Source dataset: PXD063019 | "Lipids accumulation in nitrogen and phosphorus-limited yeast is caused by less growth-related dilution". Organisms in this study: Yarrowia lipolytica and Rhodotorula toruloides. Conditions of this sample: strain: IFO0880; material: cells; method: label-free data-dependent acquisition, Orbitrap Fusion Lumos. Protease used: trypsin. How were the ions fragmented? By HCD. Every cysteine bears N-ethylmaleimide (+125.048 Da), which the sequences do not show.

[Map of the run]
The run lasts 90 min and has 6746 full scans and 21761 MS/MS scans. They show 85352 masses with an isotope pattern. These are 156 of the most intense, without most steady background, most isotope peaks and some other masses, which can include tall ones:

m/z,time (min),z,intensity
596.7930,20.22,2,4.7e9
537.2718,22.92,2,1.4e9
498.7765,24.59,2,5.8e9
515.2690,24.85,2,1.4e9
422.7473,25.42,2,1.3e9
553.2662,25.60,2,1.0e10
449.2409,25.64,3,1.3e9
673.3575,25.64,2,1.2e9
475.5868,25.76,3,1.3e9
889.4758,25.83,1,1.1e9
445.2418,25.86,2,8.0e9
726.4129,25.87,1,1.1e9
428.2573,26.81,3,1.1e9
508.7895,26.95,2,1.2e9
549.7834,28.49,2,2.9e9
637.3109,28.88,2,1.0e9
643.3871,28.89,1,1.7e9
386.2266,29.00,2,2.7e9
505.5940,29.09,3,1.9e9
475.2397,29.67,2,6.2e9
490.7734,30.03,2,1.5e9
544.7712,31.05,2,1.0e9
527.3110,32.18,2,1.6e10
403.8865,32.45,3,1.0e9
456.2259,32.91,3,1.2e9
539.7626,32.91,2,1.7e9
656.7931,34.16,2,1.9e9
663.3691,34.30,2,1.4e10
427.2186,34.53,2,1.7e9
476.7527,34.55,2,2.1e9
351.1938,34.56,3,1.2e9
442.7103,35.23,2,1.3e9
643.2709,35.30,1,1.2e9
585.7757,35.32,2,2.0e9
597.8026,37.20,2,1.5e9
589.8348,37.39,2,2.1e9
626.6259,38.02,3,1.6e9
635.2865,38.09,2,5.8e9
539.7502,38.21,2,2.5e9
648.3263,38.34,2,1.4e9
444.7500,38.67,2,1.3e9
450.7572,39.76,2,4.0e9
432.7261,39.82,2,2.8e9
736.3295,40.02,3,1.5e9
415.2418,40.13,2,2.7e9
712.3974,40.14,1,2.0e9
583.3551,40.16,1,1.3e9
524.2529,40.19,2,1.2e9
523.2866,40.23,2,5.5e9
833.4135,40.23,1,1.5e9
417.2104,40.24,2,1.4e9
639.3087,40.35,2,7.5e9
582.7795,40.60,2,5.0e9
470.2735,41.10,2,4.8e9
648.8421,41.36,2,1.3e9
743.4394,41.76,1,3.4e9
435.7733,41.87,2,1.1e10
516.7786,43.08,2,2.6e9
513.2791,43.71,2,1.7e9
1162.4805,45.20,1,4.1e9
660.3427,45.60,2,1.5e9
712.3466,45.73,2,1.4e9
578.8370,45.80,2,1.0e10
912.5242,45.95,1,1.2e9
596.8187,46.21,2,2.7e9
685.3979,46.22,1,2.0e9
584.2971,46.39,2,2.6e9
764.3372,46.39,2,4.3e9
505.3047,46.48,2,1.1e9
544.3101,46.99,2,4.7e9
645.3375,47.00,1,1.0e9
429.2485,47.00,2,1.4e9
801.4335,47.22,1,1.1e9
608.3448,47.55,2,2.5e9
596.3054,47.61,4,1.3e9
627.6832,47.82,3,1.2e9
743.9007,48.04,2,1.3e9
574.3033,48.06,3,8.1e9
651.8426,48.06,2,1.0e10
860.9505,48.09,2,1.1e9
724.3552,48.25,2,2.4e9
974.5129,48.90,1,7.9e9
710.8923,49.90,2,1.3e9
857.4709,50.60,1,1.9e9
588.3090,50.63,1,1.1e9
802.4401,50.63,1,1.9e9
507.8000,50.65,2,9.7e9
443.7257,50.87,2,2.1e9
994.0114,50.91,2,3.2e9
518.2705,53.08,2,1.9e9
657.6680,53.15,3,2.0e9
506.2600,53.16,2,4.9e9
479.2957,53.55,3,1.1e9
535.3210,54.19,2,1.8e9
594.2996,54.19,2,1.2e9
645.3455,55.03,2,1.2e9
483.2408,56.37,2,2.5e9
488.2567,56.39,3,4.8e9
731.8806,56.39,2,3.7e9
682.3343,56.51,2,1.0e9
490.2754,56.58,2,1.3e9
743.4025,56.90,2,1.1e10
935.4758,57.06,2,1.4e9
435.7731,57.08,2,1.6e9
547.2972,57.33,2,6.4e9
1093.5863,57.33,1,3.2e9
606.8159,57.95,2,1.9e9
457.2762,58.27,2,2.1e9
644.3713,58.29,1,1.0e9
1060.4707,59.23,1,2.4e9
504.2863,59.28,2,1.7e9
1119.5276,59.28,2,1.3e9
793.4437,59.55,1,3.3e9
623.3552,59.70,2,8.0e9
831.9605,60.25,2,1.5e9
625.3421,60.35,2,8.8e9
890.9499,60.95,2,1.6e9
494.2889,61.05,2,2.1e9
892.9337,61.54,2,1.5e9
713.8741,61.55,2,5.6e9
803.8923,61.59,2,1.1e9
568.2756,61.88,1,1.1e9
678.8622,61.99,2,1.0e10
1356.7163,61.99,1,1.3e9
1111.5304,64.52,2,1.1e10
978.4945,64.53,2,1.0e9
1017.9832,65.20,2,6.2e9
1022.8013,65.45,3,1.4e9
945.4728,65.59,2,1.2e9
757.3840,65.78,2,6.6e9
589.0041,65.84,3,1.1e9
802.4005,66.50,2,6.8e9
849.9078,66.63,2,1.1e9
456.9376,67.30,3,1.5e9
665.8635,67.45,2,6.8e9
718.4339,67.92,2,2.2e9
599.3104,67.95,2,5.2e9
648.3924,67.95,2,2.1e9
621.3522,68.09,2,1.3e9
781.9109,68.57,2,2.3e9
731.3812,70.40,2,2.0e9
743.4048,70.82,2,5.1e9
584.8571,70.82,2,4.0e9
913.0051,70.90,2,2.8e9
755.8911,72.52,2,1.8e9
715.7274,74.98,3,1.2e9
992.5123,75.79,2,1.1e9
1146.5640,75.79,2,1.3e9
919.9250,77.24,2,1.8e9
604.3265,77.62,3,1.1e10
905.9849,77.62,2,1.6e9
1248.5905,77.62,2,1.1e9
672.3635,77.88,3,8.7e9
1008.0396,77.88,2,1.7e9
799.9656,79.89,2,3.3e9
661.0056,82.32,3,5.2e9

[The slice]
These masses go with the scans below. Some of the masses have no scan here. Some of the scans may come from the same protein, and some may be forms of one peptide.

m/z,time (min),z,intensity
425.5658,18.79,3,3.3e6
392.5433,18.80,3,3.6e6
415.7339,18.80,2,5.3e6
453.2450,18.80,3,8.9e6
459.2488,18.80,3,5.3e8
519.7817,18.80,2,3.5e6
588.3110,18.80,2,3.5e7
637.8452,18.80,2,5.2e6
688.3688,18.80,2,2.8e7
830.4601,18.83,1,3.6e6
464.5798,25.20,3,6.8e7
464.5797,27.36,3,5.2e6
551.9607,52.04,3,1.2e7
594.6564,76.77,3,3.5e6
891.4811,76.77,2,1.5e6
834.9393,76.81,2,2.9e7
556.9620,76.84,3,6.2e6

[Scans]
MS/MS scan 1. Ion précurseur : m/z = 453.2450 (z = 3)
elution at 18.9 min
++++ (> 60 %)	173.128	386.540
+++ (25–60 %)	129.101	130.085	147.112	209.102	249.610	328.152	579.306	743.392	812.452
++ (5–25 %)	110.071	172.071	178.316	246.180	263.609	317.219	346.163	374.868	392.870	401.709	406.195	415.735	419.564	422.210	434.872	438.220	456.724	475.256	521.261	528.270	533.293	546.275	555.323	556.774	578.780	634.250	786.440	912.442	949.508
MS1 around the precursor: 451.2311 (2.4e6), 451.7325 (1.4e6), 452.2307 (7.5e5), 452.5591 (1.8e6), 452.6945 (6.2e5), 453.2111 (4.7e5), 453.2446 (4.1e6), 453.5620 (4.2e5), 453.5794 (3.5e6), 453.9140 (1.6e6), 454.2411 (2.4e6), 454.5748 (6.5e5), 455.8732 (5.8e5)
Proposed sequence: TVHAHPT[-18.0106]VSEAVK [0.85]
Protein: Dihydrolipoyl dehydrogenase (AAT19DRAFT_10040, A0A2T0A1Q7)
Fragment annotation:
* 110.07 = imm. H
* 129.10 = y(1)-H2O
* 130.09 = y(1)-NH3
* 147.11 = y(1)
* 173.13 = a(2)
* 209.10 = internal-HA
* 246.18 = y(2)
* 317.22 = y(3)
* 346.16 = internal-HAH
* 386.54 = y(11)+++
* 419.56 = y(12)+++
* 475.26 = y(9)++
* 521.26 = b(10)++
* 528.27 = b(5)-H2O
* 533.29 = y(5)
* 546.28 = b(5)
* 556.77 = b(11)++
* 579.31 = y(11)++
* 812.45 = y(8)
* 949.51 = y(9)

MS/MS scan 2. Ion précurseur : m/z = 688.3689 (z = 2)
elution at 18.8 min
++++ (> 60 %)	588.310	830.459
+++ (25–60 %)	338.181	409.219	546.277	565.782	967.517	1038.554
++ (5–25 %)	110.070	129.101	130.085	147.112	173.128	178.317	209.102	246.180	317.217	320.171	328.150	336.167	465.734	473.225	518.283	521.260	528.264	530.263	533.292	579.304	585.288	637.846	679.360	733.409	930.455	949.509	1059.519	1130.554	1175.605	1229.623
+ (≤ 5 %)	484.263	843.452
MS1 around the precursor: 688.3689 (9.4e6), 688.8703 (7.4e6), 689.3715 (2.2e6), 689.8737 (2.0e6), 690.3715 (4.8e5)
Compared with scan 1, the neutral mass is about 18.01 Da heavier. Recurring here: scan 1's b(5), y(1), y(2), y(3) and y(5). Moved by the same mass, divided by the ion's charge: scan 1's b(10)++ to 530.26, b(11)++ to 565.78, y(8) to 830.46, y(9) to 967.52, y(9)++ to 484.26.
Proposed sequence: TVHAHPTVSEAVK [0.99]
Protein: Dihydrolipoyl dehydrogenase (AAT19DRAFT_10040, A0A2T0A1Q7)
Fragment annotation:
* 110.07 = imm. H
* 129.10 = y(1)-H2O
* 130.09 = y(1)-NH3
* 147.11 = y(1)
* 173.13 = a(2)
* 209.10 = internal-HA
* 246.18 = y(2)
* 317.22 = y(3)
* 320.17 = b(3)-H2O
* 336.17 = internal-HPT
* 338.18 = b(3)
* 409.22 = b(4)
* 484.26 = y(9)++
* 518.28 = a(5)
* 521.26 = b(10)-H2O++
* 528.26 = b(5)-H2O
* 530.26 = b(10)++
* 533.29 = y(5)
* 546.28 = b(5)
* 565.78 = b(11)++
* 579.30 = y(11)-H2O++
* 585.29 = internal-PTVSEA
* 588.31 = y(11)++
* 637.85 = y(12)++
* 679.36 = precursor-H2O++
* 733.41 = y(7)
* 830.46 = y(8)
* 843.45 = b(8)
* 949.51 = y(9)-H2O
* 967.52 = y(9)
* 1038.55 = y(10)
* 1059.52 = b(10)
* 1130.55 = b(11)
* 1175.61 = y(11)
* 1229.62 = b(12)

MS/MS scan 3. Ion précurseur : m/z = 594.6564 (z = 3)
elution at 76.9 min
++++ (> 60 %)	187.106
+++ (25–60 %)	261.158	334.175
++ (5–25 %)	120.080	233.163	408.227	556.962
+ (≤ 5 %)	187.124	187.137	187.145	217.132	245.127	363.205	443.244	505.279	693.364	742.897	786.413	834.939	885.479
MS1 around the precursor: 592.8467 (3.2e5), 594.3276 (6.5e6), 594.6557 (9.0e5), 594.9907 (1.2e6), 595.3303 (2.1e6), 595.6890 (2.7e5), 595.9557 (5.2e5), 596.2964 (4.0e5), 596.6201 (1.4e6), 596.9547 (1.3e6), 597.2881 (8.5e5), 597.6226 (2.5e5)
Proposed sequence: IPSVVYTHPEVAWVGK [0.90]
Protein: Dihydrolipoyl dehydrogenase (AAT19DRAFT_10040, A0A2T0A1Q7)
Fragment annotation:
* 187.11 = y(2)-NH3
* 443.24 = y(8)++
* 556.96 = y(15)+++
* 693.36 = y(12)++
* 742.90 = y(13)++
* 786.41 = y(14)++
* 834.94 = y(15)++
* 885.48 = y(8)

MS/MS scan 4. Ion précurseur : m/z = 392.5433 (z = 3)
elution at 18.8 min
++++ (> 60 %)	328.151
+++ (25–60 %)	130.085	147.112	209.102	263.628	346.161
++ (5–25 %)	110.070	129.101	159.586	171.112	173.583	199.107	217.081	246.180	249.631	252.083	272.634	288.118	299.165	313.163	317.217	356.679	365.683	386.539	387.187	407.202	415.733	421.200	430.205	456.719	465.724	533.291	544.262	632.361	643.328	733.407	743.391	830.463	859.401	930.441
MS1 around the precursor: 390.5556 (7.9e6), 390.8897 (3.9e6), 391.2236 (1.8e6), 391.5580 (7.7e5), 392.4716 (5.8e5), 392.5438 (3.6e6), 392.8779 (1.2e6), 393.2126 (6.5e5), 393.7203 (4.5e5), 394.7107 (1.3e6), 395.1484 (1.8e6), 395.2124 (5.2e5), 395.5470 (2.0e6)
Compared with scan 2, this peptide measures about 200.12 Da lighter. The two peak together, so the shorter may have broken off the longer in the ion source. The peaks in common include that scan's y(1), y(2), y(3), y(5), y(7) and y(8). Moved by the same mass, divided by the ion's charge: that scan's b(4) to 209.10 (b(2) here), b(5) to 346.16 (b(3) here), b(8) to 643.33 (b(6) here), b(10) to 859.40 (b(8) here), b(10)++ to 430.21 (b(8)++ here).
Proposed sequence: HAHPTVSEAVK [0.99]
Protein: Dihydrolipoyl dehydrogenase (AAT19DRAFT_10040, A0A2T0A1Q7)
Fragment annotation:
* 110.07 = imm. H
* 129.10 = y(1)-H2O
* 130.09 = y(1)-NH3
* 147.11 = y(1)
* 171.11 = internal-AV
* 173.58 = b(3)++
* 199.11 = internal-PT
* 209.10 = b(2)
* 217.08 = internal-SE
* 246.18 = y(2)
* 263.63 = b(5)-H2O++
* 272.63 = b(5)++
* 288.12 = internal-SEA
* 313.16 = b(6)-H2O++
* 317.22 = y(3)
* 328.15 = b(3)-H2O
* 346.16 = b(3)
* 356.68 = b(7)-H2O++
* 365.68 = b(7)++
* 386.54 = precursor-H2O+++
* 387.19 = internal-VSEA
* 407.20 = internal-AHPT
* 415.73 = y(8)++
* 421.20 = b(8)-H2O++
* 430.21 = b(8)++
* 456.72 = b(9)-H2O++
* 465.72 = b(9)++
* 533.29 = y(5)
* 544.26 = b(5)
* 632.36 = y(6)
* 643.33 = b(6)
* 733.41 = y(7)
* 830.46 = y(8)
* 859.40 = b(8)
* 930.44 = b(9)

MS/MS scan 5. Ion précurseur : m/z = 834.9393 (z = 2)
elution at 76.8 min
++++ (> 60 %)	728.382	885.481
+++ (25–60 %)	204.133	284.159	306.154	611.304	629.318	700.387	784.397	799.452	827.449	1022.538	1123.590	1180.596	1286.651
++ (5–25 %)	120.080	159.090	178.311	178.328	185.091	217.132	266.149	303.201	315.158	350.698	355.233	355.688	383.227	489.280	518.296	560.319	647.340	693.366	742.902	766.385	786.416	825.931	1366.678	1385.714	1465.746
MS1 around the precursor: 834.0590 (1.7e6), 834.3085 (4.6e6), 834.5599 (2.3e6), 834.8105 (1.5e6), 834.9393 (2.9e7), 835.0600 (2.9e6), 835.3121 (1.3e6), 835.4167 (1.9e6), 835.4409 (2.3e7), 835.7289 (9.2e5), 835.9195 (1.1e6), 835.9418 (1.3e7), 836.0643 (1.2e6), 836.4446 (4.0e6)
Against scan 3, this peptide measures about 113.08 Da lighter. The peaks in common include that scan's y(8), y(12)++, y(13)++ and y(14)++.
Proposed sequence: PSVVYTHPEVAWVGK [0.99]
Protein: Dihydrolipoyl dehydrogenase (AAT19DRAFT_10040, A0A2T0A1Q7)
Fragment annotation:
* 159.09 = imm. W
* 185.09 = b(2)
* 204.13 = y(2)
* 266.15 = b(3)-H2O
* 284.16 = b(3)
* 303.20 = y(3)
* 355.23 = a(4)
* 383.23 = b(4)
* 489.28 = y(4)
* 560.32 = y(5)
* 647.34 = b(6)
* 693.37 = y(12)++
* 742.90 = y(13)++
* 766.39 = b(7)-H2O
* 784.40 = b(7)
* 786.42 = y(14)++
* 825.93 = precursor-H2O++
* 885.48 = y(8)
* 1022.54 = y(9)
* 1123.59 = y(10)
* 1180.60 = b(11)
* 1286.65 = y(11)
* 1366.68 = b(12)
* 1385.71 = y(12)
* 1465.75 = b(13)

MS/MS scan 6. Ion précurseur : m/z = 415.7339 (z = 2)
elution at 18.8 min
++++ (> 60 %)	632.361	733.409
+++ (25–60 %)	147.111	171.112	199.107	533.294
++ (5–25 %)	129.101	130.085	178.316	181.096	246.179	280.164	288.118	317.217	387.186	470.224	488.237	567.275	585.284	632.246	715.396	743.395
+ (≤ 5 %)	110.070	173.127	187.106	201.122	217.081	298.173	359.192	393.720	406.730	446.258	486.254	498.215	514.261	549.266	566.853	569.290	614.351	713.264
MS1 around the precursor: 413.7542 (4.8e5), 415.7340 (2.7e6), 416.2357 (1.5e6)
Compared with scan 4, this peptide measures about 345.15 Da lighter. The two peak together, so the shorter may have broken off the longer in the ion source. Shared peaks include that scan's y(1), y(2), y(3), y(5), y(6) and y(7). Shifted by that mass: that scan's b(5) to 199.11 (b(2) here), b(6) to 298.17 (b(3) here), b(9) to 585.28 (b(6) here).
Proposed sequence: PTVSEAVK [0.99]
Protein: Dihydrolipoyl dehydrogenase (AAT19DRAFT_10040, A0A2T0A1Q7)
Fragment annotation:
* 129.10 = y(1)-H2O
* 130.09 = y(1)-NH3
* 147.11 = y(1)
* 171.11 = a(2)
* 173.13 = internal-TV-CO
* 181.10 = b(2)-H2O
* 187.11 = internal-VS
* 199.11 = b(2)
* 201.12 = internal-TV
* 217.08 = internal-SE
* 246.18 = y(2)
* 280.16 = b(3)-H2O
* 288.12 = internal-SEA
* 298.17 = b(3)
* 317.22 = y(3)
* 387.19 = internal-VSEA
* 406.73 = precursor-H2O++
* 446.26 = y(4)
* 533.29 = y(5)
* 567.28 = b(6)-H2O
* 585.28 = b(6)
* 614.35 = y(6)-H2O
* 632.36 = y(6)
* 715.40 = y(7)-H2O
* 733.41 = y(7)

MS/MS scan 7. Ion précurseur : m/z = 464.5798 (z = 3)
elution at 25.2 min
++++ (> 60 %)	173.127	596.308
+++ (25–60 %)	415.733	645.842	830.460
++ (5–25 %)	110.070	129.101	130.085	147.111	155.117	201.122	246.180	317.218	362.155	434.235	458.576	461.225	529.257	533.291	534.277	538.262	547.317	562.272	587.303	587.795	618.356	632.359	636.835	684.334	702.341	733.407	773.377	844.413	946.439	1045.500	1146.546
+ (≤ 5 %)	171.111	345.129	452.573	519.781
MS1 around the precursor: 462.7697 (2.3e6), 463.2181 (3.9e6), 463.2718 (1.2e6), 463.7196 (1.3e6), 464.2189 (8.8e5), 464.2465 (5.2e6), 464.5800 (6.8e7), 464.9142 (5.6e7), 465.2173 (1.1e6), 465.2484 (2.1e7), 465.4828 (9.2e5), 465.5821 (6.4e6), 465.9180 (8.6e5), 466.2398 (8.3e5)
Relative to scan 2, the neutral mass is about 15.99 Da heavier. The peaks in common include scan 2's y(1), y(2), y(3), y(5), y(7) and y(8). Moved by the same mass, divided by the ion's charge: that scan's b(5) to 562.27, b(10)++ to 538.26, b(11) to 1146.55, y(11)++ to 596.31, y(12)++ to 645.84.
Proposed sequence: TVH[+15.9949]AHPTVSEAVK [0.80]; else TVHAH[+15.9949]PTVSEAVK [0.10]
Same sequence; the site is what is uncertain.
Protein: Dihydrolipoyl dehydrogenase (AAT19DRAFT_10040, A0A2T0A1Q7)
Fragment annotation (first sequence):
* 110.07 = imm. H
* 129.10 = y(1)-H2O
* 130.09 = y(1)-NH3
* 147.11 = y(1)
* 171.11 = internal-AV
* 173.13 = a(2)
* 201.12 = b(2)
* 246.18 = y(2)
* 317.22 = y(3)
* 362.16 = internal-H[+15.9949]AH
* 415.73 = y(8)++
* 458.58 = precursor-H2O+++
* 461.23 = internal-VH[+15.9949]AH
* 519.78 = y(10)++
* 529.26 = b(10)-H2O++
* 533.29 = y(5)
* 534.28 = a(5)
* 538.26 = b(10)++
* 562.27 = b(5)
* 587.30 = y(11)-H2O++
* 587.80 = y(11)-NH3++
* 596.31 = y(11)++
* 632.36 = y(6)
* 636.84 = y(12)-H2O++
* 645.84 = y(12)++
* 733.41 = y(7)
* 830.46 = y(8)
* 1146.55 = b(11)

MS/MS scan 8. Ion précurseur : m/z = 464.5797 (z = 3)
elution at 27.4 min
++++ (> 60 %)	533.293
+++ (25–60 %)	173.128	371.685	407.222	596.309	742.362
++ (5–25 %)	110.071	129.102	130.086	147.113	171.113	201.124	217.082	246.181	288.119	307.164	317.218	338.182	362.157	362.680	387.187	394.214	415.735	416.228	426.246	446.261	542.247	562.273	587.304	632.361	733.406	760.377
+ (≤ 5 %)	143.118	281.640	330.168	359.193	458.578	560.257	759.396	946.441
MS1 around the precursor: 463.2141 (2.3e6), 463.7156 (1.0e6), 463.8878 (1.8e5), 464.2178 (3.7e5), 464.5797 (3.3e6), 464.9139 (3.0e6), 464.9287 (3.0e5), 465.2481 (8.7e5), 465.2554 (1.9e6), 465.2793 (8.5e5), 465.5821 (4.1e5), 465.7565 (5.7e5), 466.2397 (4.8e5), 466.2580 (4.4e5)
Compared with scan 2, the neutral mass is about 15.99 Da heavier. The peaks in common include scan 2's b(3), y(1), y(2), y(3), y(5) and y(7). Shifted by that mass, divided by the ion's charge: that scan's b(5) to 562.27, y(11)++ to 596.31.
Proposed sequence: TVHAH[+15.9949]PTVSEAVK [0.65]; else TVH[+15.9949]AHPTVSEAVK [0.05]
Same sequence; the site is what is uncertain.
Protein: Dihydrolipoyl dehydrogenase (AAT19DRAFT_10040, A0A2T0A1Q7), if the peptide is right
Fragment annotation (first sequence):
* 110.07 = imm. H
* 129.10 = y(1)-H2O
* 130.09 = y(1)-NH3
* 143.12 = internal-AV-CO
* 147.11 = y(1)
* 171.11 = internal-AV
* 173.13 = a(2)
* 201.12 = b(2)
* 217.08 = internal-SE
* 246.18 = y(2)
* 281.64 = b(5)++
* 288.12 = internal-SEA
* 317.22 = y(3)
* 330.17 = b(6)++
* 338.18 = b(3)
* 362.16 = internal-HAH[+15.9949]
* 371.69 = b(7)-H2O++
* 387.19 = internal-VSEA
* 407.22 = y(8)-NH3++
* 415.74 = y(8)++
* 446.26 = y(4)
* 458.58 = precursor-H2O+++
* 533.29 = y(5)
* 562.27 = b(5)
* 587.30 = y(11)-H2O++
* 596.31 = y(11)++
* 632.36 = y(6)
* 733.41 = y(7)
* 742.36 = b(7)-H2O
* 760.38 = b(7)

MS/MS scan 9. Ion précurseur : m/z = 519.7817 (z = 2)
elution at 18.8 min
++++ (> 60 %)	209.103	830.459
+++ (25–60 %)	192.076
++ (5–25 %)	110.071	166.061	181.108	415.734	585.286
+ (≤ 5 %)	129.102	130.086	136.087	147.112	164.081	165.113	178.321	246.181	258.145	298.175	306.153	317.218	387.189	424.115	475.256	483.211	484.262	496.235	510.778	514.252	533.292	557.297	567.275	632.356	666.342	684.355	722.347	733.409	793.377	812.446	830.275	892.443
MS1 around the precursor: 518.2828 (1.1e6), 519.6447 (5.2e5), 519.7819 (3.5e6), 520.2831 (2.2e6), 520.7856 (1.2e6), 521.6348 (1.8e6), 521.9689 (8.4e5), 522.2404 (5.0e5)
Relative to scan 4, the neutral mass is about 137.06 Da lighter. The two peak together, so the shorter may have broken off the longer in the ion source. Shared peaks include scan 4's y(1), y(2), y(3), y(5), y(6), y(7), y(8) and y(8)++. Shifted by that mass: scan 4's b(3) to 209.10 (b(2) here), b(8) to 722.35 (b(7) here), b(9) to 793.38 (b(8) here).
Proposed sequence: AHPTVSEAVK [0.99]
Protein: Dihydrolipoyl dehydrogenase (AAT19DRAFT_10040, A0A2T0A1Q7)
Fragment annotation:
* 110.07 = imm. H
* 129.10 = y(1)-H2O
* 130.09 = y(1)-NH3
* 147.11 = y(1)
* 181.11 = a(2)
* 209.10 = b(2)
* 246.18 = y(2)
* 258.15 = y(5)-H2O++
* 298.18 = internal-PTV
* 306.15 = b(3)
* 317.22 = y(3)
* 387.19 = internal-VSEA
* 415.73 = y(8)++
* 475.26 = y(9)-H2O++
* 484.26 = y(9)++
* 510.78 = precursor-H2O++
* 514.25 = internal-PTVSE
* 533.29 = y(5)
* 585.29 = internal-PTVSEA
* 632.36 = y(6)
* 722.35 = b(7)
* 733.41 = y(7)
* 793.38 = b(8)
* 812.45 = y(8)-H2O
* 830.46 = y(8)
* 892.44 = b(9)

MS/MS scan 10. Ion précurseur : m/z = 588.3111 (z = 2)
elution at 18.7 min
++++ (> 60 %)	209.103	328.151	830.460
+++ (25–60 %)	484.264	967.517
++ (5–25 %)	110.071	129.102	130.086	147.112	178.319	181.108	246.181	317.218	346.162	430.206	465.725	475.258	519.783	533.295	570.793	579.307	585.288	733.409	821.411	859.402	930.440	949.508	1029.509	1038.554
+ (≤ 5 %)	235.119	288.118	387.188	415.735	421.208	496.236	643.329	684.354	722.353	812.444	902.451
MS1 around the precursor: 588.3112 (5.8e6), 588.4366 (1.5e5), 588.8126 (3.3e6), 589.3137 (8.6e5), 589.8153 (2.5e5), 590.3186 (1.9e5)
Same neutral mass as scan 4, at another charge and at about the same time. The peaks in common include scan 4's b(9)++, y(1), y(2), y(3), y(5), y(7), y(8) and y(8)++.
Proposed sequence: HAHPTVSEAVK [0.99]
Protein: Dihydrolipoyl dehydrogenase (AAT19DRAFT_10040, A0A2T0A1Q7)
Fragment annotation:
* 110.07 = imm. H
* 129.10 = y(1)-H2O
* 130.09 = y(1)-NH3
* 147.11 = y(1)
* 181.11 = a(2)
* 209.10 = b(2)
* 235.12 = internal-HP
* 246.18 = y(2)
* 288.12 = internal-SEA
* 317.22 = y(3)
* 328.15 = b(3)-H2O
* 346.16 = b(3)
* 387.19 = internal-VSEA
* 415.74 = y(8)++
* 430.21 = b(8)++
* 465.73 = b(9)++
* 475.26 = y(9)-H2O++
* 484.26 = y(9)++
* 519.78 = y(10)++
* 533.30 = y(5)
* 579.31 = precursor-H2O++
* 585.29 = internal-PTVSEA
* 643.33 = b(6)
* 733.41 = y(7)
* 812.44 = y(8)-H2O
* 830.46 = y(8)
* 859.40 = b(8)
* 902.45 = a(9)
* 930.44 = b(9)
* 949.51 = y(9)-H2O
* 967.52 = y(9)
* 1029.51 = b(10)
* 1038.55 = y(10)

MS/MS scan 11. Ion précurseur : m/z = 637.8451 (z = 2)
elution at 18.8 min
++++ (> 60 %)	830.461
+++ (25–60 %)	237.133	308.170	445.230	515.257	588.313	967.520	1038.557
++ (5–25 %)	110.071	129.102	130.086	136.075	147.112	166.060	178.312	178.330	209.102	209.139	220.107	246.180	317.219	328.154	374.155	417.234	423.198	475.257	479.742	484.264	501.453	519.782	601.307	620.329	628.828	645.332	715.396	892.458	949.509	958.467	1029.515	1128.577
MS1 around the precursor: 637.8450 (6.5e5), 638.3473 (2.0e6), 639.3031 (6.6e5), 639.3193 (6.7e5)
Relative to scan 4, this peptide measures about 99.07 Da heavier. The two peak together, so the shorter may have broken off the longer in the ion source. Recurring here: scan 4's y(1), y(2), y(3) and y(8). Shifted by that mass, divided by the ion's charge: scan 4's b(2) to 308.17 (b(3) here), b(3) to 445.23 (b(4) here), b(8) to 958.47 (b(9) here), b(8)++ to 479.74 (b(9)++ here), b(9) to 1029.52 (b(10) here).
Proposed sequence: VHAHPTVSEAVK [0.99]
Protein: Dihydrolipoyl dehydrogenase (AAT19DRAFT_10040, A0A2T0A1Q7)
Fragment annotation:
* 110.07 = imm. H
* 129.10 = y(1)-H2O
* 130.09 = y(1)-NH3
* 147.11 = y(1)
* 209.10 = internal-HA
* 209.14 = a(2)
* 237.13 = b(2)
* 246.18 = y(2)
* 308.17 = b(3)
* 317.22 = y(3)
* 417.23 = a(4)
* 445.23 = b(4)
* 475.26 = y(9)-H2O++
* 479.74 = b(9)++
* 484.26 = y(9)++
* 515.26 = b(10)++
* 519.78 = y(10)++
* 588.31 = y(11)++
* 715.40 = y(7)-H2O
* 830.46 = y(8)
* 949.51 = y(9)-H2O
* 958.47 = b(9)
* 967.52 = y(9)
* 1029.52 = b(10)
* 1038.56 = y(10)
* 1128.58 = b(11)

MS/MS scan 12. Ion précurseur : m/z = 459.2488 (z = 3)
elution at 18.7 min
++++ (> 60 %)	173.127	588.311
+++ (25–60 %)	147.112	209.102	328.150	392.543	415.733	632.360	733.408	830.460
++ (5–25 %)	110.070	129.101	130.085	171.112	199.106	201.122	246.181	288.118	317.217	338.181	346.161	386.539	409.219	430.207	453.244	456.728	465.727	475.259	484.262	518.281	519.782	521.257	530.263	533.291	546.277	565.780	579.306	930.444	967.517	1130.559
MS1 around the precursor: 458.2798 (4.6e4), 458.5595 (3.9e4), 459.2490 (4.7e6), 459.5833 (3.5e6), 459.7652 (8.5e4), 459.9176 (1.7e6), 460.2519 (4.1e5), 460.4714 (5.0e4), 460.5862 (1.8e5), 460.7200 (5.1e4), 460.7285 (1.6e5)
The same neutral mass as scan 2, at another charge and at about the same time. Shared peaks include scan 2's y(2), y(3), y(5), y(7), y(8), y(9), y(9)++ and y(11)++.
Proposed sequence: TVHAHPTVSEAVK [0.99]
Protein: Dihydrolipoyl dehydrogenase (AAT19DRAFT_10040, A0A2T0A1Q7)
Fragment annotation:
* 110.07 = imm. H
* 129.10 = y(1)-H2O
* 130.09 = y(1)-NH3
* 147.11 = y(1)
* 171.11 = internal-AV
* 173.13 = a(2)
* 199.11 = internal-PT
* 201.12 = b(2)
* 209.10 = internal-HA
* 246.18 = y(2)
* 288.12 = internal-SEA
* 317.22 = y(3)
* 338.18 = b(3)
* 346.16 = internal-HAH
* 392.54 = y(11)+++
* 409.22 = b(4)
* 415.73 = y(8)++
* 453.24 = precursor-H2O+++
* 475.26 = y(9)-H2O++
* 484.26 = y(9)++
* 518.28 = a(5)
* 519.78 = y(10)++
* 521.26 = b(10)-H2O++
* 530.26 = b(10)++
* 533.29 = y(5)
* 546.28 = b(5)
* 565.78 = b(11)++
* 579.31 = y(11)-H2O++
* 588.31 = y(11)++
* 632.36 = y(6)
* 733.41 = y(7)
* 830.46 = y(8)
* 967.52 = y(9)
* 1130.56 = b(11)

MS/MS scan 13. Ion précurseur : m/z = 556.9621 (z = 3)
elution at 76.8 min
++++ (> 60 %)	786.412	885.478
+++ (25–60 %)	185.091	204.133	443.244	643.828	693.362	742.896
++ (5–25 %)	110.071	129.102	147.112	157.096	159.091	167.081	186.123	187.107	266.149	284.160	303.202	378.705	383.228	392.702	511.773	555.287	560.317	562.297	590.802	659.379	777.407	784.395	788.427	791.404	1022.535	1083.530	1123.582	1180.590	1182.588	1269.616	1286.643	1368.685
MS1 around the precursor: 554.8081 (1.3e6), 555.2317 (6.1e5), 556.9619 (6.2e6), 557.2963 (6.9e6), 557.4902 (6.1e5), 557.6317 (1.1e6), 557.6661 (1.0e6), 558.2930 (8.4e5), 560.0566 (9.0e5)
Same neutral mass as scan 5, at another charge and at about the same time. Recurring here: that scan's y(5), y(8), y(9), y(10), y(11), y(12)++, y(13)++ and y(14)++.
Proposed sequence: PSVVYTHPEVAWVGK [0.99]
Protein: Dihydrolipoyl dehydrogenase (AAT19DRAFT_10040, A0A2T0A1Q7)
Fragment annotation:
* 110.07 = imm. H
* 129.10 = y(1)-H2O
* 147.11 = y(1)
* 157.10 = a(2)
* 159.09 = imm. W
* 167.08 = b(2)-H2O
* 185.09 = b(2)
* 186.12 = y(2)-H2O
* 187.11 = y(2)-NH3
* 204.13 = y(2)
* 266.15 = b(3)-H2O
* 284.16 = b(3)
* 303.20 = y(3)
* 383.23 = b(4)
* 392.70 = b(7)++
* 443.24 = y(8)++
* 511.77 = y(9)++
* 555.29 = b(10)++
* 560.32 = y(5)
* 562.30 = y(10)++
* 590.80 = b(11)++
* 643.83 = y(11)++
* 659.38 = y(6)
* 693.36 = y(12)++
* 742.90 = y(13)++
* 777.41 = y(14)-H2O++
* 784.40 = b(7)
* 786.41 = y(14)++
* 788.43 = y(7)
* 885.48 = y(8)
* 1022.54 = y(9)
* 1123.58 = y(10)
* 1180.59 = b(11)
* 1269.62 = y(11)-NH3
* 1286.64 = y(11)
* 1368.69 = y(12)-NH3

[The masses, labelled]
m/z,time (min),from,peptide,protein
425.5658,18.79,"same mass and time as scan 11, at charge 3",VHAHPTVSEAVK,Dihydrolipoyl dehydrogenase (A0A2T0A1Q7)
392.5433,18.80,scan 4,HAHPTVSEAVK,Dihydrolipoyl dehydrogenase (A0A2T0A1Q7)
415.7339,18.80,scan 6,PTVSEAVK,Dihydrolipoyl dehydrogenase (A0A2T0A1Q7)
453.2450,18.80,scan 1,TVHAHPT[-18.0106]VSEAVK,Dihydrolipoyl dehydrogenase (A0A2T0A1Q7)
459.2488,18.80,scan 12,TVHAHPTVSEAVK,Dihydrolipoyl dehydrogenase (A0A2T0A1Q7)
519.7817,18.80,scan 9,AHPTVSEAVK,Dihydrolipoyl dehydrogenase (A0A2T0A1Q7)
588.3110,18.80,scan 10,HAHPTVSEAVK,Dihydrolipoyl dehydrogenase (A0A2T0A1Q7)
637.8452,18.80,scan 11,VHAHPTVSEAVK,Dihydrolipoyl dehydrogenase (A0A2T0A1Q7)
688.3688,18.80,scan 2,TVHAHPTVSEAVK,Dihydrolipoyl dehydrogenase (A0A2T0A1Q7)
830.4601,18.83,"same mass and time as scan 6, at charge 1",PTVSEAVK,Dihydrolipoyl dehydrogenase (A0A2T0A1Q7)
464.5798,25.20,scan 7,TVH[+15.9949]AHPTVSEAVK (site uncertain),Dihydrolipoyl dehydrogenase (A0A2T0A1Q7)
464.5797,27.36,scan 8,TVHAH[+15.9949]PTVSEAVK (uncertain),"Dihydrolipoyl dehydrogenase (A0A2T0A1Q7), if the peptide is right"
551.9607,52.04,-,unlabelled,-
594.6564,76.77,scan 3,IPSVVYTHPEVAWVGK,Dihydrolipoyl dehydrogenase (A0A2T0A1Q7)
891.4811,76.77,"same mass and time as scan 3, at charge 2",IPSVVYTHPEVAWVGK,Dihydrolipoyl dehydrogenase (A0A2T0A1Q7)
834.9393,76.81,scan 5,PSVVYTHPEVAWVGK,Dihydrolipoyl dehydrogenase (A0A2T0A1Q7)
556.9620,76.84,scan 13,PSVVYTHPEVAWVGK,Dihydrolipoyl dehydrogenase (A0A2T0A1Q7)

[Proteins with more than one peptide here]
- Scans 1, 2, 3, 4, 5, 6, 7, 9, 10, 11, 12 and 13: 7 peptides of Dihydrolipoyl dehydrogenase (AAT19DRAFT_10040, A0A2T0A1Q7). These scans cover residues 382-397 and 476-488 of its 502 residues. Scan 8 may belong here too.